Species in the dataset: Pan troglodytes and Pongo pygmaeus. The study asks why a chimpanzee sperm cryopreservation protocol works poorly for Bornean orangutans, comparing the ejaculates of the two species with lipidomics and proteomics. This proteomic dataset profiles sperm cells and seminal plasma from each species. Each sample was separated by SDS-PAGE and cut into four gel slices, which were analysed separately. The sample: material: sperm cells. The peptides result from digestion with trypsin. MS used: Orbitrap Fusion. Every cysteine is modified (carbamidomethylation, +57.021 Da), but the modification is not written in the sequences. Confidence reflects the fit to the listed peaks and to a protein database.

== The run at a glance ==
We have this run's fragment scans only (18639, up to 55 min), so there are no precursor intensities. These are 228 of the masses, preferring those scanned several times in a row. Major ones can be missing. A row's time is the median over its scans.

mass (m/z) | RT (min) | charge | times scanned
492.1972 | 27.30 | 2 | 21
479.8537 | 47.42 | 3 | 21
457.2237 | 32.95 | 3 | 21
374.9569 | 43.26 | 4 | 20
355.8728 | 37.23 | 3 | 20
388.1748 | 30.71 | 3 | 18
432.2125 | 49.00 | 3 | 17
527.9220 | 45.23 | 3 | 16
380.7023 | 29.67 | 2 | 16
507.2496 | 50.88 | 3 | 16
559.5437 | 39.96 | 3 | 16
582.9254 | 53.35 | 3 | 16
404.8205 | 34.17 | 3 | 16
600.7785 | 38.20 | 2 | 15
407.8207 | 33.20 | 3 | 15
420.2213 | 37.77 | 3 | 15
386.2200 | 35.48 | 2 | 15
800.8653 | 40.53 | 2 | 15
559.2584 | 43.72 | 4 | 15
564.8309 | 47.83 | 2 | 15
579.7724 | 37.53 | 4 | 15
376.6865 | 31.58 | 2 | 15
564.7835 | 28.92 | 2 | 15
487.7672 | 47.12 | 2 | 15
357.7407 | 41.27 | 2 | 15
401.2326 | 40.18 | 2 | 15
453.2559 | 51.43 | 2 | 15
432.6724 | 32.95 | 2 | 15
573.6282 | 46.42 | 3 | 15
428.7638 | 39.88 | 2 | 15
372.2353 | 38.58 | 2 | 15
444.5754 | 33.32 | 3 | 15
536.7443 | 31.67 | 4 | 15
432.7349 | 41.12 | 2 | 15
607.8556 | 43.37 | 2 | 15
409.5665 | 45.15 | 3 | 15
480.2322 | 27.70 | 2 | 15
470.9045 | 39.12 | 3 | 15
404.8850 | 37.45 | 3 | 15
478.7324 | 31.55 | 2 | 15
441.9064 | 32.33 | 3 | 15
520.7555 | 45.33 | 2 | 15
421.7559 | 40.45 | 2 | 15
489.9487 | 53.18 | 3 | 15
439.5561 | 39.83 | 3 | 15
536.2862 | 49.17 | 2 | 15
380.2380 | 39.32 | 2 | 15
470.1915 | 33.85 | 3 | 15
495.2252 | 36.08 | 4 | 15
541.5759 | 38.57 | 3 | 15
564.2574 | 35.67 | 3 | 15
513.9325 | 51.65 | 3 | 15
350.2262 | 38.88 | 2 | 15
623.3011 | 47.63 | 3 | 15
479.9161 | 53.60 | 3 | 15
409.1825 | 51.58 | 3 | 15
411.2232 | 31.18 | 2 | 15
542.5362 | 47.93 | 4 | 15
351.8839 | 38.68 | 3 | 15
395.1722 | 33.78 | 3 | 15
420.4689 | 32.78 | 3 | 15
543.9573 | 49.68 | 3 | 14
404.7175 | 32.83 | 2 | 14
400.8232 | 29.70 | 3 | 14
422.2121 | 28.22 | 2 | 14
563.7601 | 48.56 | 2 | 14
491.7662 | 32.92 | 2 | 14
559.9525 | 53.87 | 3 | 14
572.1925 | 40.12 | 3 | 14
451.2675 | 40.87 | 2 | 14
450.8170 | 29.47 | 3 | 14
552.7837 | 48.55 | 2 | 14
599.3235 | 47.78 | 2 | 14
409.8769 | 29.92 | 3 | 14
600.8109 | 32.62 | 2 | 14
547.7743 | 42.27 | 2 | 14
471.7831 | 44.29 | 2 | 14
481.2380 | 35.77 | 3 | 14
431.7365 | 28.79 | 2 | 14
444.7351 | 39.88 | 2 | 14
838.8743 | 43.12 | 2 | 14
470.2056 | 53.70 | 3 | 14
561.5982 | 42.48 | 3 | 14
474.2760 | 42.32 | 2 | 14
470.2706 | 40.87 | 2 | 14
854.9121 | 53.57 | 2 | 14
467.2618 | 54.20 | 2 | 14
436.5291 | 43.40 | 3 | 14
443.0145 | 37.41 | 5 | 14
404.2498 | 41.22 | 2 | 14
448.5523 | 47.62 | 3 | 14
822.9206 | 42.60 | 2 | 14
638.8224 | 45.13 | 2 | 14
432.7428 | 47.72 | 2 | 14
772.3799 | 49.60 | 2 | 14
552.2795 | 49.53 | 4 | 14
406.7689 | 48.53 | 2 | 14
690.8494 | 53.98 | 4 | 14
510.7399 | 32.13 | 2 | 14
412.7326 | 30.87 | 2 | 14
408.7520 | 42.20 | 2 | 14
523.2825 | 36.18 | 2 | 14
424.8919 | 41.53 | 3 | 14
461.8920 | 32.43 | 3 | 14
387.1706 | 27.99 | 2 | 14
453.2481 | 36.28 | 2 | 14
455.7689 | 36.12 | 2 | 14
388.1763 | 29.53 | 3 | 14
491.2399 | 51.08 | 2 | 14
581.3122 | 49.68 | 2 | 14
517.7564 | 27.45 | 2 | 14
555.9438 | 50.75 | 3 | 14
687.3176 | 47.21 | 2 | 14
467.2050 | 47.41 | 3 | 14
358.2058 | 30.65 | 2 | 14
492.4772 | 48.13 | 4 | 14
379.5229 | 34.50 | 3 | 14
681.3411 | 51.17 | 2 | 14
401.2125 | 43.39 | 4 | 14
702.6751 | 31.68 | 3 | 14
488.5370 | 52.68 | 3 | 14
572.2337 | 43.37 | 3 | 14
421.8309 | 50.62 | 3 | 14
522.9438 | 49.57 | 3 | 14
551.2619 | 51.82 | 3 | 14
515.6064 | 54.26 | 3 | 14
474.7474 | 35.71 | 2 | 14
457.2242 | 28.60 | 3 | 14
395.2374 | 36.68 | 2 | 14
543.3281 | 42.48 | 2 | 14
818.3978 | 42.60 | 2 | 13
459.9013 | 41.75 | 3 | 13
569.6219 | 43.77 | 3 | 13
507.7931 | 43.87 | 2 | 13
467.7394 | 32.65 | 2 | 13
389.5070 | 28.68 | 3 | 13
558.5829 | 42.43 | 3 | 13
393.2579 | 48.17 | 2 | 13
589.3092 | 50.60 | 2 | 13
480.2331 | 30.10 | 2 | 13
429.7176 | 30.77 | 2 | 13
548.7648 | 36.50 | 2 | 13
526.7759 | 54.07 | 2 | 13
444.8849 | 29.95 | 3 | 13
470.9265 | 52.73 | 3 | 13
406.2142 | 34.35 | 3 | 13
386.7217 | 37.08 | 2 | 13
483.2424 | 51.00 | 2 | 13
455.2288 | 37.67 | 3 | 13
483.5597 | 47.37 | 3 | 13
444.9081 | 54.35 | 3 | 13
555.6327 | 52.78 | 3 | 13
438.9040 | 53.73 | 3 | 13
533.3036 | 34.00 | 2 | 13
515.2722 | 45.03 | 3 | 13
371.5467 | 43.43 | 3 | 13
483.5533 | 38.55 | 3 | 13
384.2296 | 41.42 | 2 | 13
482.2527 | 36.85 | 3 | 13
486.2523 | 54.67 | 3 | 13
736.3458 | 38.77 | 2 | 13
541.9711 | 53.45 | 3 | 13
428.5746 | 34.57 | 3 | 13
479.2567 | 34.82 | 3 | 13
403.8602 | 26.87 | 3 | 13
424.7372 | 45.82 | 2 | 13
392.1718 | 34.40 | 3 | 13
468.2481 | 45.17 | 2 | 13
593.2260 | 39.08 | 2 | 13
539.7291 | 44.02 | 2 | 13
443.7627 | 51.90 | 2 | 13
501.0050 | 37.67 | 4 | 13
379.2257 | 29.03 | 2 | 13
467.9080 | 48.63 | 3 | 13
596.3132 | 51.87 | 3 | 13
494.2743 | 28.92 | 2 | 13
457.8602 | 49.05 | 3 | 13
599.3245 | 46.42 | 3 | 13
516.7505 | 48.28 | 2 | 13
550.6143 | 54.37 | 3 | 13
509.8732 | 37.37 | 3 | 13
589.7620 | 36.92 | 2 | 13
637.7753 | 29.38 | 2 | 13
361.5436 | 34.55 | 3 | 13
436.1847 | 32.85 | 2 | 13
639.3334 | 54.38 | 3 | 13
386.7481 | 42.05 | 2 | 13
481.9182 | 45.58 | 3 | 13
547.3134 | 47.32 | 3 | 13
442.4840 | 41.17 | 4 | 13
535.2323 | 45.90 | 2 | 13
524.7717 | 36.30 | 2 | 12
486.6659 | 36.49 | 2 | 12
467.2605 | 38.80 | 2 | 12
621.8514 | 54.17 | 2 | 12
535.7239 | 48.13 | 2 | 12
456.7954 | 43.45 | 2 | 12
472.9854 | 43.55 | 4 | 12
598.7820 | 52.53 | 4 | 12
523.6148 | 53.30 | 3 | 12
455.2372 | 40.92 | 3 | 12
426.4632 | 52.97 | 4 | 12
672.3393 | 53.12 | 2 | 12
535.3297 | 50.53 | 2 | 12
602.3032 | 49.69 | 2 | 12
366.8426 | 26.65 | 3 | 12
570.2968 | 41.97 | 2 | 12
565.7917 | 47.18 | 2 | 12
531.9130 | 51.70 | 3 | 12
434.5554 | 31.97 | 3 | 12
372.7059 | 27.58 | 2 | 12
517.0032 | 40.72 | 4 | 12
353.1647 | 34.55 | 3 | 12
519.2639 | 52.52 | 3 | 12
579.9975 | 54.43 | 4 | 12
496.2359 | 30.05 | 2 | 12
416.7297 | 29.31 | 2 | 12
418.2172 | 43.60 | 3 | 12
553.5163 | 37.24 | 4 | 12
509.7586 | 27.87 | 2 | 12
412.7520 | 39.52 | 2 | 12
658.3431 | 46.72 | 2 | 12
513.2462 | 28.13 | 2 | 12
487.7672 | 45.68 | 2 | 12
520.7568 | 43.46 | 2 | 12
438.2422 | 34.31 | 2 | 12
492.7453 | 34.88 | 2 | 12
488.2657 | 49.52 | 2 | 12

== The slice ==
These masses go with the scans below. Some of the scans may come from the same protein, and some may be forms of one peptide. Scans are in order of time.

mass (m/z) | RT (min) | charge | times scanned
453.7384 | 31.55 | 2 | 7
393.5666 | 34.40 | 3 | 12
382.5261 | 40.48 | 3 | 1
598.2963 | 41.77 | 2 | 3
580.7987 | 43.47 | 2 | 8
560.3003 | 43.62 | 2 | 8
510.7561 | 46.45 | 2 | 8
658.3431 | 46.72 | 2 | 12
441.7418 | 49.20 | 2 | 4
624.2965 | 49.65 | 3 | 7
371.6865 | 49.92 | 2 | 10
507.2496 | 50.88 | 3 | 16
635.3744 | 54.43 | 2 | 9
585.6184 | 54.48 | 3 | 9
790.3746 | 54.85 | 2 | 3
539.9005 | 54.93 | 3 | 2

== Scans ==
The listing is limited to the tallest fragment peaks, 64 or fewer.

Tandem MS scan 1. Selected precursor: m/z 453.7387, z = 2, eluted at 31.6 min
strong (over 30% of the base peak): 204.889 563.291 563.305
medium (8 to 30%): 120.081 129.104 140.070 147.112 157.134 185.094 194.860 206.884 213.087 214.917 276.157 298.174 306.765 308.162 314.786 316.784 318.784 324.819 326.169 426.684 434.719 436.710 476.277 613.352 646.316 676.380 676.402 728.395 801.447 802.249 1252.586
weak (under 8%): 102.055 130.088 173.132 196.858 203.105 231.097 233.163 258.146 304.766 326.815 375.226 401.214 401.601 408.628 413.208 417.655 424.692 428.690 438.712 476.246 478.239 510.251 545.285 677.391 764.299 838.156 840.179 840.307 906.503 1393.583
Top hit: ETISTVEK (prob. 99%)
Source protein: Testis specific 10 (TSGA10, H2R2D3)
Fragment annotation:
563.305 y5
676.380 y6
476.277 y4
276.157 y2
147.112 y1
326.169 b3-H2O
213.087 b2-H2O
129.104 y1-H2O
545.285 y5-H2O
203.105 a2
258.146 y2-H2O
413.208 b4-H2O
130.088 y1-NH3
375.226 y3
102.055 a1
231.097 b2

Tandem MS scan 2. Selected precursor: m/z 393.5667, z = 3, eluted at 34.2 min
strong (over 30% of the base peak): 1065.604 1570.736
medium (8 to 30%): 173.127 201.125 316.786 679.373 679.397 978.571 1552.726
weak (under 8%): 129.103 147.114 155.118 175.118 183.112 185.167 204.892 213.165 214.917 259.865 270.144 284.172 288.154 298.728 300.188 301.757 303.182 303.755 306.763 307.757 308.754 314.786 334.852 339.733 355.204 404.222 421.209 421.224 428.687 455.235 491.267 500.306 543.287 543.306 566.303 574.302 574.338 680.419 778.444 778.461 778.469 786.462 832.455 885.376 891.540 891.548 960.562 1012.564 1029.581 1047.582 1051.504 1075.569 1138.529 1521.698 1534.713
Top hit: unassigned

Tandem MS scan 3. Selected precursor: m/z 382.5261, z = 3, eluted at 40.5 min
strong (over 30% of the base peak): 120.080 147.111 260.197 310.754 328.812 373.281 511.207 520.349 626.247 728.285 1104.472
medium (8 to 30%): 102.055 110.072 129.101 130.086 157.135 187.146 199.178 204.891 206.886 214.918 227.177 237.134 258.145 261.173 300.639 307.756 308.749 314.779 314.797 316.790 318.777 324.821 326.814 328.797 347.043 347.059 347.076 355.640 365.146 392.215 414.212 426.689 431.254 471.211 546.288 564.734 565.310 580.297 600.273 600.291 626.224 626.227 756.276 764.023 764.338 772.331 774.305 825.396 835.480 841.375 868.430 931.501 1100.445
Top hit: VHCNDFLIK (prob. 99%)
Source protein: Calicin (CCIN, H2R6P2)
Fragment annotation:
373.281 y3
120.080 imm. F
260.197 y2
147.111 y1
520.349 y4
511.207 b4
187.146 y3^2
237.134 b2
130.086 y1-NH3
129.101 y1-H2O
626.227 b5
756.276 b6-NH3
110.072 imm. H

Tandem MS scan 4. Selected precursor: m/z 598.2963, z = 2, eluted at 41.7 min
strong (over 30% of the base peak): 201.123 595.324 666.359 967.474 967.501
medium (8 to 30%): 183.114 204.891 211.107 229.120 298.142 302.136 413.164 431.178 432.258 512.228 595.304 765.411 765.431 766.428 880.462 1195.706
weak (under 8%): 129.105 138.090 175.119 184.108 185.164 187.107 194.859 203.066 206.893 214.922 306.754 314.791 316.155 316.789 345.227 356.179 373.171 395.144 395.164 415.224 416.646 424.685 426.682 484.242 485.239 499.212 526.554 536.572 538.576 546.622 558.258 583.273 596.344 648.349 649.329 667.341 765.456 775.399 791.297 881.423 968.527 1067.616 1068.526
Top hit: EVSDVAYSGIR (prob. 99%)
Source protein: Calicin (CCIN, H2R6P2)
Fragment annotation:
967.474 y9
666.359 y6
201.123 a2
595.324 y5
413.164 b4-H2O
880.462 y8
432.258 y4
211.107 b2-H2O
512.228 b5-H2O
229.120 b2
765.431 y7
431.178 b4
298.142 b3-H2O
302.136 VSD internal
203.066 SD internal
345.227 y3
175.119 y1
583.273 b6-H2O
484.242 y9^2
415.224 y4-NH3
649.329 y6-NH3
373.171 SDVA internal
187.107 VS internal
648.349 y6-H2O
316.155 b3

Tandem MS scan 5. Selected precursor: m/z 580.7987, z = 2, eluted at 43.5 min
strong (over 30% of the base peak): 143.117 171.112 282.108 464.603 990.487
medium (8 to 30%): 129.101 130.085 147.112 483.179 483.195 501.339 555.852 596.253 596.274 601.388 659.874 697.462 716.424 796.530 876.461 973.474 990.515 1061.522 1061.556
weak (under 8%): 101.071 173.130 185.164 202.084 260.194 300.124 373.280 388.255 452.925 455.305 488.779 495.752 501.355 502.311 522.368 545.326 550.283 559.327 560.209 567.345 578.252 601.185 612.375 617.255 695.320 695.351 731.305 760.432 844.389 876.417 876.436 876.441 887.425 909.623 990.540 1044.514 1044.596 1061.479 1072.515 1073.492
Top hit: VANCDVELLK (prob. 99%)
Source protein: Testis specific 10 (TSGA10, H2R2D3)
Fragment annotation:
990.487 y8
143.117 a2
171.112 b2
716.424 y6
1061.522 y9
147.112 y1
129.101 y1-H2O
601.388 y5
130.085 y1-NH3
973.474 y8-NH3
373.280 y3
260.194 y2
876.441 y7
1044.514 y9-NH3
560.209 b5
495.752 y8^2
502.311 y4

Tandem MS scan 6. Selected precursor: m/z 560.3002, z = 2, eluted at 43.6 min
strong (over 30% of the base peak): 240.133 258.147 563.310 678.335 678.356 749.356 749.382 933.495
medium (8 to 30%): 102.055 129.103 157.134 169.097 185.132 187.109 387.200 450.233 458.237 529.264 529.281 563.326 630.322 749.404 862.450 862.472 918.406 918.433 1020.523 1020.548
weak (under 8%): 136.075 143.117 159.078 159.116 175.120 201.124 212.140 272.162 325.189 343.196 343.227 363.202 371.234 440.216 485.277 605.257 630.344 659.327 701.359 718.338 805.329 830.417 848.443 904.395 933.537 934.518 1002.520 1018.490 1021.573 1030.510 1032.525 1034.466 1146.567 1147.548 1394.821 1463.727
Top hit: VSALADLSSTR (prob. 99%)
Source protein: Testis specific 10 (TSGA10, H2R2D3)
Fragment annotation:
749.382 y7
678.335 y6
240.133 b3-H2O
933.495 y9
258.147 b3
563.310 y5
862.472 y8
450.233 y4
169.097 b2-H2O
187.109 b2
1020.523 y10
272.162 SAL internal
159.116 a2
175.120 y1
1002.520 y10-H2O
363.202 y3
371.234 b4
201.124 LS internal
159.078 SA internal

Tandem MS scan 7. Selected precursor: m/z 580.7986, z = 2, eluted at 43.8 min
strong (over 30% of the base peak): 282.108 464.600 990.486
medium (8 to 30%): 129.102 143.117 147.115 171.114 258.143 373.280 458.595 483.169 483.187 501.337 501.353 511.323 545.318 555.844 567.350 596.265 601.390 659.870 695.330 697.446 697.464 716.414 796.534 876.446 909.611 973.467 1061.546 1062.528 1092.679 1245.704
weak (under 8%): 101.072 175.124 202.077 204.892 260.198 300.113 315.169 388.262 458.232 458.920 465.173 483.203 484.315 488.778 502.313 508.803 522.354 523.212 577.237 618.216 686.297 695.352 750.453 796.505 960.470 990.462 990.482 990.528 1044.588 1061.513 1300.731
Same precursor as scan 5 and at about the same time. Shared peaks include that scan's y1, y2, y3, y5, y6, y7, y8 and y9.
Top hit: VANCDVELLK (prob. 99%)
Source protein: Testis specific 10 (TSGA10, H2R2D3)
Fragment annotation:
990.486 y8
129.102 y1-H2O
876.446 y7
143.117 a2
716.414 y6
147.115 y1
171.114 b2
601.390 y5
973.467 y8-NH3
1061.546 y9
373.280 y3
260.198 y2
484.315 y4-H2O

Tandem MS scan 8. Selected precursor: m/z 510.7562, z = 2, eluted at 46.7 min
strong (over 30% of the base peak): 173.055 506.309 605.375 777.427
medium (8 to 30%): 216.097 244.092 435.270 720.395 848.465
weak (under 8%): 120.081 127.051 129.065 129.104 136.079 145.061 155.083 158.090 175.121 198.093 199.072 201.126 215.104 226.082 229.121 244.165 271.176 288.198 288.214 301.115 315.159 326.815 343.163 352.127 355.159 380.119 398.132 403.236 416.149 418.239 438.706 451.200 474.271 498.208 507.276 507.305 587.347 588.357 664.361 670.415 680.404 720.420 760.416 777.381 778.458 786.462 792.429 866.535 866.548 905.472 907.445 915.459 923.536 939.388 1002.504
Top hit: DGAGDVAFIR (prob. 99%)
Source protein: Lactotransferrin (CK820_G0005229, A0A2J8PAE9)
Fragment annotation:
777.427 y7
173.055 b2
506.309 y4
605.375 y5
244.092 b3
720.395 y6
435.270 y3
848.465 y8
216.097 a3
175.121 y1
145.061 a2
301.115 b4
416.149 b5
129.065 GA internal
120.081 imm. F
398.132 b5-H2O
288.198 y2
343.163 AGDV internal
226.082 b3-H2O
271.176 y2-NH3
588.357 y5-NH3
418.239 y3-NH3
215.104 DV internal
905.472 y9
158.090 y1-NH3

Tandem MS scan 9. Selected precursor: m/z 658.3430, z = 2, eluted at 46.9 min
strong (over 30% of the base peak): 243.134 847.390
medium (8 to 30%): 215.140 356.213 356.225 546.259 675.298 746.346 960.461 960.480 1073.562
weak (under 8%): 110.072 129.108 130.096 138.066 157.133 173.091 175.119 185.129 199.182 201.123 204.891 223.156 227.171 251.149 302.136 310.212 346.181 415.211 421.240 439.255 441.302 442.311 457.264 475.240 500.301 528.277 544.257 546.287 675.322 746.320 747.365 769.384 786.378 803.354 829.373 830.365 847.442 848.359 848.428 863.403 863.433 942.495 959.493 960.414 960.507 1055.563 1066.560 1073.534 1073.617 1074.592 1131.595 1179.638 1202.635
Top hit: LELITAEAEGNR (prob. 99%)
Source protein: Testis specific 10 (TSGA10, H2R2D3)
Fragment annotation:
847.390 y8
243.134 b2
356.213 b3
1073.562 y10
746.346 y7
215.140 a2
960.480 y9
546.259 y5
675.298 y6
346.181 y3
175.119 y1
830.365 y8-NH3
528.277 y10-H2O^2
457.264 ELIT internal
173.091 TA internal
829.373 y8-H2O
1055.563 y10-H2O
302.136 TAE internal

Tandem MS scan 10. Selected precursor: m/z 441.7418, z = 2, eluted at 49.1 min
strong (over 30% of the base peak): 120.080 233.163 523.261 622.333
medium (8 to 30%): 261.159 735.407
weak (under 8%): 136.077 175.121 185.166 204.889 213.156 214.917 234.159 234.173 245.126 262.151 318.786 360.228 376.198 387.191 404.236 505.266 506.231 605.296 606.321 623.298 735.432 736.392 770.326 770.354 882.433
Top hit: FLVFNSR (prob. 99%)
Source protein: glycerol kinase (GK3, A0A2I3RI51)
Fragment annotation:
622.333 y5
233.163 a2
120.080 imm. F
523.261 y4
261.159 b2
735.407 y6
376.198 y3
175.121 y1
605.296 y5-NH3
360.228 b3
245.126 y2-NH3
262.151 y2
506.231 y4-NH3

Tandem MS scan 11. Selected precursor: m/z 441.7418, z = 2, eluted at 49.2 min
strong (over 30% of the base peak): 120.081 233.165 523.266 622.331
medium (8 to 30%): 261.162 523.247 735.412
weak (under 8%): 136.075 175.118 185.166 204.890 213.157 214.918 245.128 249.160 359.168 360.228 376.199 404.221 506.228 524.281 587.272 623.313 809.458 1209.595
The same precursor as scan 10 and at about the same time. The peaks in common include that scan's b2, b3, y1, y3, y4, y5 and y6.
Top hit: FLVFNSR (prob. 99%)
Source protein: glycerol kinase (GK3, A0A2I3RI51)
Fragment annotation:
622.331 y5
233.165 a2
523.266 y4
120.081 imm. F
261.162 b2
735.412 y6
376.199 y3
175.118 y1
359.168 y3-NH3
245.128 y2-NH3
360.228 b3
506.228 y4-NH3

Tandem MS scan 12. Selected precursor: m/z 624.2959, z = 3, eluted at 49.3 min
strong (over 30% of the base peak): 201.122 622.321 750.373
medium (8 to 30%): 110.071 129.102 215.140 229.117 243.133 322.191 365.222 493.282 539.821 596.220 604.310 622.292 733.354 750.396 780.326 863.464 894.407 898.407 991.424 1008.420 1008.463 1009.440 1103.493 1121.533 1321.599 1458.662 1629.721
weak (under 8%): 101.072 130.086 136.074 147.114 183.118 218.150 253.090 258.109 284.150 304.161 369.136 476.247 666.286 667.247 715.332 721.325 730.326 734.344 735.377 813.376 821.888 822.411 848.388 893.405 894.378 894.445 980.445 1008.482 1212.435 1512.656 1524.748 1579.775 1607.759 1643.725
Top hit: DILAHDNDNLQEQFAK (prob. 99%)
Source protein: Testis specific 10 (TSGA10, H2R2D3)
Fragment annotation:
201.122 a2
622.321 y5
750.373 y6
733.354 y6-NH3
1008.420 b9
863.464 y7
1458.662 y12
229.117 b2
110.071 imm. H
1321.599 y11
604.310 y5-H2O
991.424 b9-NH3
1121.533 b10
129.102 y1-H2O
493.282 y4
894.407 b8
365.222 y3
1103.493 b10-H2O
147.114 y1
721.325 y12-NH3^2
980.445 a9
821.888 y14^2
101.072 imm. Q
130.086 y1-NH3
218.150 y2
258.109 QE internal
813.376 y14-NH3^2
1512.656 y13-NH3
476.247 y4-NH3

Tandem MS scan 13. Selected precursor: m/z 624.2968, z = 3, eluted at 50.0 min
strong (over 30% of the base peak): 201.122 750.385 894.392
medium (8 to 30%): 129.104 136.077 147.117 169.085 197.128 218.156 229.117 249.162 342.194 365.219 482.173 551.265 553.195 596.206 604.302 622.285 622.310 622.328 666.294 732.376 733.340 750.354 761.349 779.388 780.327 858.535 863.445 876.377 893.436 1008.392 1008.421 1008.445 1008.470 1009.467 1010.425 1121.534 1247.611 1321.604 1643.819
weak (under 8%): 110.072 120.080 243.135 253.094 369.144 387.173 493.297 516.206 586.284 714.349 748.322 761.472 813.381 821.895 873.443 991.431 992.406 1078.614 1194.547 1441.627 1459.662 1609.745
The same precursor as scan 12. Recurring here: that scan's b2, b8, b10, y3, y5, y6, y11 and y14^2.
Top hit: DILAHDNDNLQEQFAK (prob. 90%)
Source protein: Testis specific 10 (TSGA10, H2R2D3)
Fragment annotation:
201.122 a2
750.385 y6
894.392 b8
622.328 y5
733.340 y6-NH3
1008.445 b9
732.376 y6-H2O
229.117 b2
1321.604 y11
761.349 b7-H2O
129.104 y1-H2O
876.377 b8-H2O
365.219 y3
1121.534 b10
604.302 y5-H2O
1441.627 y12-NH3
813.381 y14-NH3^2
821.895 y14^2
991.431 b9-NH3
110.072 imm. H
120.080 imm. F
253.094 HD internal

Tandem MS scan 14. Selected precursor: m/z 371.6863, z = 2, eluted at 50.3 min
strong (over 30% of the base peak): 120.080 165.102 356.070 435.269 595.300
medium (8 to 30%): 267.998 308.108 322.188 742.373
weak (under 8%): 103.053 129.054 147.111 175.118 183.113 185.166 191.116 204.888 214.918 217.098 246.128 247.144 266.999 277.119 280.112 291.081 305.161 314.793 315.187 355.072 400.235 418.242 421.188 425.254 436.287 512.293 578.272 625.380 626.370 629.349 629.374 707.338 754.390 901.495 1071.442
Top hit: no peptide assigned

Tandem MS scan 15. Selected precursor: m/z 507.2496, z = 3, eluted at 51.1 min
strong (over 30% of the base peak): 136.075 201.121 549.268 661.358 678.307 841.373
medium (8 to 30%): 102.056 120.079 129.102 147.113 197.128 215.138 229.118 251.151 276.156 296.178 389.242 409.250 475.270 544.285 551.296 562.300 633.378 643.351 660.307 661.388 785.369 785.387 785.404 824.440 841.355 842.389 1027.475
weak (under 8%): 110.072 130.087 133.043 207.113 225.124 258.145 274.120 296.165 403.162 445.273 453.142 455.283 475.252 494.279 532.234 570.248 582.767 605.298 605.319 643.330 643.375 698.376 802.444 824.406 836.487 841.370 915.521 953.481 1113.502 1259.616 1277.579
Top hit: EILHSVYECIEK (prob. 99%)
Source protein: glycerol kinase (GK3, A0A2I3RI51)
Fragment annotation:
136.075 imm. Y
678.307 y5
549.268 y4
661.358 b6-H2O
841.373 y6
562.300 b5-H2O
389.242 y3
215.138 a2
660.307 y5-H2O
276.156 y2
102.056 a1
824.440 b7-H2O
147.113 y1
1027.475 y8
475.270 b4-H2O
251.151 LH internal
129.102 y1-H2O
532.234 y4-NH3
582.767 y9^2
225.124 b2-H2O
110.072 imm. H
953.481 b8-H2O
258.145 y2-H2O
274.120 CI internal
403.162 ECI internal
130.087 y1-NH3
1113.502 b9-H2O
453.142 YEC internal
133.043 imm. C(cam)
1259.616 y10-H2O

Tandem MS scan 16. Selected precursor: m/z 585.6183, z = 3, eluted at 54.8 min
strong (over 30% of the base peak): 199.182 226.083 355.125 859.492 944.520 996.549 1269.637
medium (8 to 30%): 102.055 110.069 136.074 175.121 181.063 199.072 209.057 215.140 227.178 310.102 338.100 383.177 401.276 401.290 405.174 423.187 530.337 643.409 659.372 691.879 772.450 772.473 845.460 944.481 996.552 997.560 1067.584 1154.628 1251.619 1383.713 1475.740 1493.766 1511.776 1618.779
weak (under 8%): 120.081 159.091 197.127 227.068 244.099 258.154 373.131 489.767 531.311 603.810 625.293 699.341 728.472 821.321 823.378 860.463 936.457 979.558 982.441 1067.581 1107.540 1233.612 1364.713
Top hit: ENELDSAHSEIELLR (prob. 99%)
Source protein: Testis specific 10 (TSGA10, H2R2D3)
Fragment annotation:
1269.637 y11
859.492 y7
226.083 b2-H2O
996.549 y8
199.182 LL-CO internal
355.125 b3-H2O
691.879 y12^2
1493.766 y13-H2O
102.055 a1
772.450 y6
1251.619 y11-H2O
227.178 LL internal
1154.628 y10
643.409 y5
1511.776 y13
1067.584 y9
110.069 imm. H
530.337 y4
997.560 y8 M+1
175.121 y1
401.290 y3
1364.713 y12-H2O
489.767 y8-H2O^2
227.068 b2-NH3
373.131 b3

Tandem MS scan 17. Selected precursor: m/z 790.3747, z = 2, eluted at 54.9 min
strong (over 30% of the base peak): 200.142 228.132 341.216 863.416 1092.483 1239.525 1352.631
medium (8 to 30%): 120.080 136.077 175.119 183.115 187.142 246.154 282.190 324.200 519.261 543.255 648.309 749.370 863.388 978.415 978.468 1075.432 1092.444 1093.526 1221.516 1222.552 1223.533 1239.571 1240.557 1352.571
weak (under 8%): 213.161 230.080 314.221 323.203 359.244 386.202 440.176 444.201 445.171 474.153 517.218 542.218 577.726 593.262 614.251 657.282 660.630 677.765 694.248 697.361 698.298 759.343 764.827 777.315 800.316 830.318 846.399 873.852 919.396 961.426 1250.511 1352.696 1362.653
Top hit: NLLFNDNTECLAR (prob. 99%)
Source protein: Lactotransferrin (CK820_G0005229, A0A2J8PAE9)
Fragment annotation:
1239.525 y10
200.142 a2
1092.483 y9
341.216 b3
228.132 b2
1352.631 y11
863.416 y7
978.415 y8
246.154 y2
749.370 y6
648.309 y5
519.261 y4
120.080 imm. F
175.119 y1
1075.432 y9-NH3
1221.516 b10
323.203 b3-H2O
359.244 y3

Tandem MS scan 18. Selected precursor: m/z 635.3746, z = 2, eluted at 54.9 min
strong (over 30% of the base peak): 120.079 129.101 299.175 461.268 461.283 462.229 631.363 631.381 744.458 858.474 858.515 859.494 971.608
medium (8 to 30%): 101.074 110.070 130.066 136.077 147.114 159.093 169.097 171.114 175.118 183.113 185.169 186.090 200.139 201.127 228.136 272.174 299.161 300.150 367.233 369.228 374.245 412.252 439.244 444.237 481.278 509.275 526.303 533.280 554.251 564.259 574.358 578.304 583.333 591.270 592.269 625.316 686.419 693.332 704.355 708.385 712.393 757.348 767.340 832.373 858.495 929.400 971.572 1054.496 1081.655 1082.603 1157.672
Top hit: LGQLNIGISNIK (prob. 99%)
Source protein: glycerol kinase (GK3, A0A2I3RI51)
Fragment annotation:
631.381 y6
744.458 y7
299.175 b3
129.101 y1-H2O
461.268 y4
858.495 y8
509.275 b5-NH3
574.358 y5
374.245 y3
971.572 y9
1081.655 y10-H2O
171.114 b2
526.303 b5
147.114 y1
1082.603 y10-NH3
412.252 b4
444.237 y4-NH3

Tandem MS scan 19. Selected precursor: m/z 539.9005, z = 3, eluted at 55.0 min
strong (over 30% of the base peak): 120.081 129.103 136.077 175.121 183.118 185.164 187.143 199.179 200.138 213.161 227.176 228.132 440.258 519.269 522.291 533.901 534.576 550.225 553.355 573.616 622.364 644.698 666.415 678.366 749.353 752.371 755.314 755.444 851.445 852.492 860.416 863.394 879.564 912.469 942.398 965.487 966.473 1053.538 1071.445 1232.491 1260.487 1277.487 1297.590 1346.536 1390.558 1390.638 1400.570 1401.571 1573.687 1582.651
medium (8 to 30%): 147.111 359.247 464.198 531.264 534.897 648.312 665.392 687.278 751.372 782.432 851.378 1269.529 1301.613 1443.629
Against scan 17, this peptide measures about 37.94 Da heavier. The peaks in common include scan 17's b2, y1, y3, y4, y5 and y6. Moved by the same mass: scan 17's y10 to 1277.487, y11 to 1390.558.
Top hit: NLLFNDNTECLAR, carrying a calcium ion in place of two protons (+37.947 Da) at an undetermined site (prob. 90%)
Source protein: Lactotransferrin (CK820_G0005229, A0A2J8PAE9)
Fragment annotation:
200.138 a2
228.132 b2
519.269 y4
1390.558 y11
755.314 b6
863.394 y7
175.121 y1
749.353 y6
120.081 imm. F
1260.487 y10-NH3
1277.487 y10
533.901 precursor-H2O^3
464.198 y11^3
648.312 y5
359.247 y3
687.278 y11-NH3^2

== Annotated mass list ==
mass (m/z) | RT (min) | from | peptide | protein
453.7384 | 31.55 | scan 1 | ETISTVEK | TSGA10
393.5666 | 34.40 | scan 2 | unlabelled | -
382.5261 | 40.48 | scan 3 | VHCNDFLIK | CCIN
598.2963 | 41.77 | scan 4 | EVSDVAYSGIR | CCIN
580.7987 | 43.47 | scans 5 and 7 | VANCDVELLK | TSGA10
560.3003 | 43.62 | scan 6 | VSALADLSSTR | TSGA10
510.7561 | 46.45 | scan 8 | DGAGDVAFIR | Lactotransferrin (A0A2J8PAE9)
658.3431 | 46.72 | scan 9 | LELITAEAEGNR | TSGA10
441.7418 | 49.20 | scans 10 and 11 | FLVFNSR | GK3
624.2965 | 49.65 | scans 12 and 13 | DILAHDNDNLQEQFAK | TSGA10
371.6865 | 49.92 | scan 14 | unlabelled | -
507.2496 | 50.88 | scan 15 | EILHSVYECIEK | GK3
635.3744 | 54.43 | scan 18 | LGQLNIGISNIK | GK3
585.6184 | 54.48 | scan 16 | ENELDSAHSEIELLR | TSGA10
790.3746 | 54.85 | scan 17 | NLLFNDNTECLAR | Lactotransferrin (A0A2J8PAE9)
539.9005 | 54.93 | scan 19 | NLLFNDNTECLAR, carrying a calcium ion in place of two protons (+37.947 Da) at an undetermined site | Lactotransferrin (A0A2J8PAE9)

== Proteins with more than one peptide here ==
- Scans 1, 5, 6, 7, 9, 12, 13 and 16: 6 peptides of Testis specific 10 (TSGA10, H2R2D3). These scans cover residues 18-27, 170-177, 348-363, 443-454, 502-512 and 540-554 of its 698 residues.
- Scans 3 and 4: 2 peptides of Calicin (CCIN, H2R6P2). These scans cover residues 118-126 and 147-157 of its 588 residues.
- Scans 8, 17 and 19: 2 peptides of Lactotransferrin (CK820_G0005229, A0A2J8PAE9). These scans cover residues 232-241 and 671-683 of its 722 residues.
- Scans 10, 11, 15 and 18: 3 peptides of glycerol kinase (GK3, A0A2I3RI51). These scans cover residues 25-31, 59-70 and 75-86 of its 581 residues.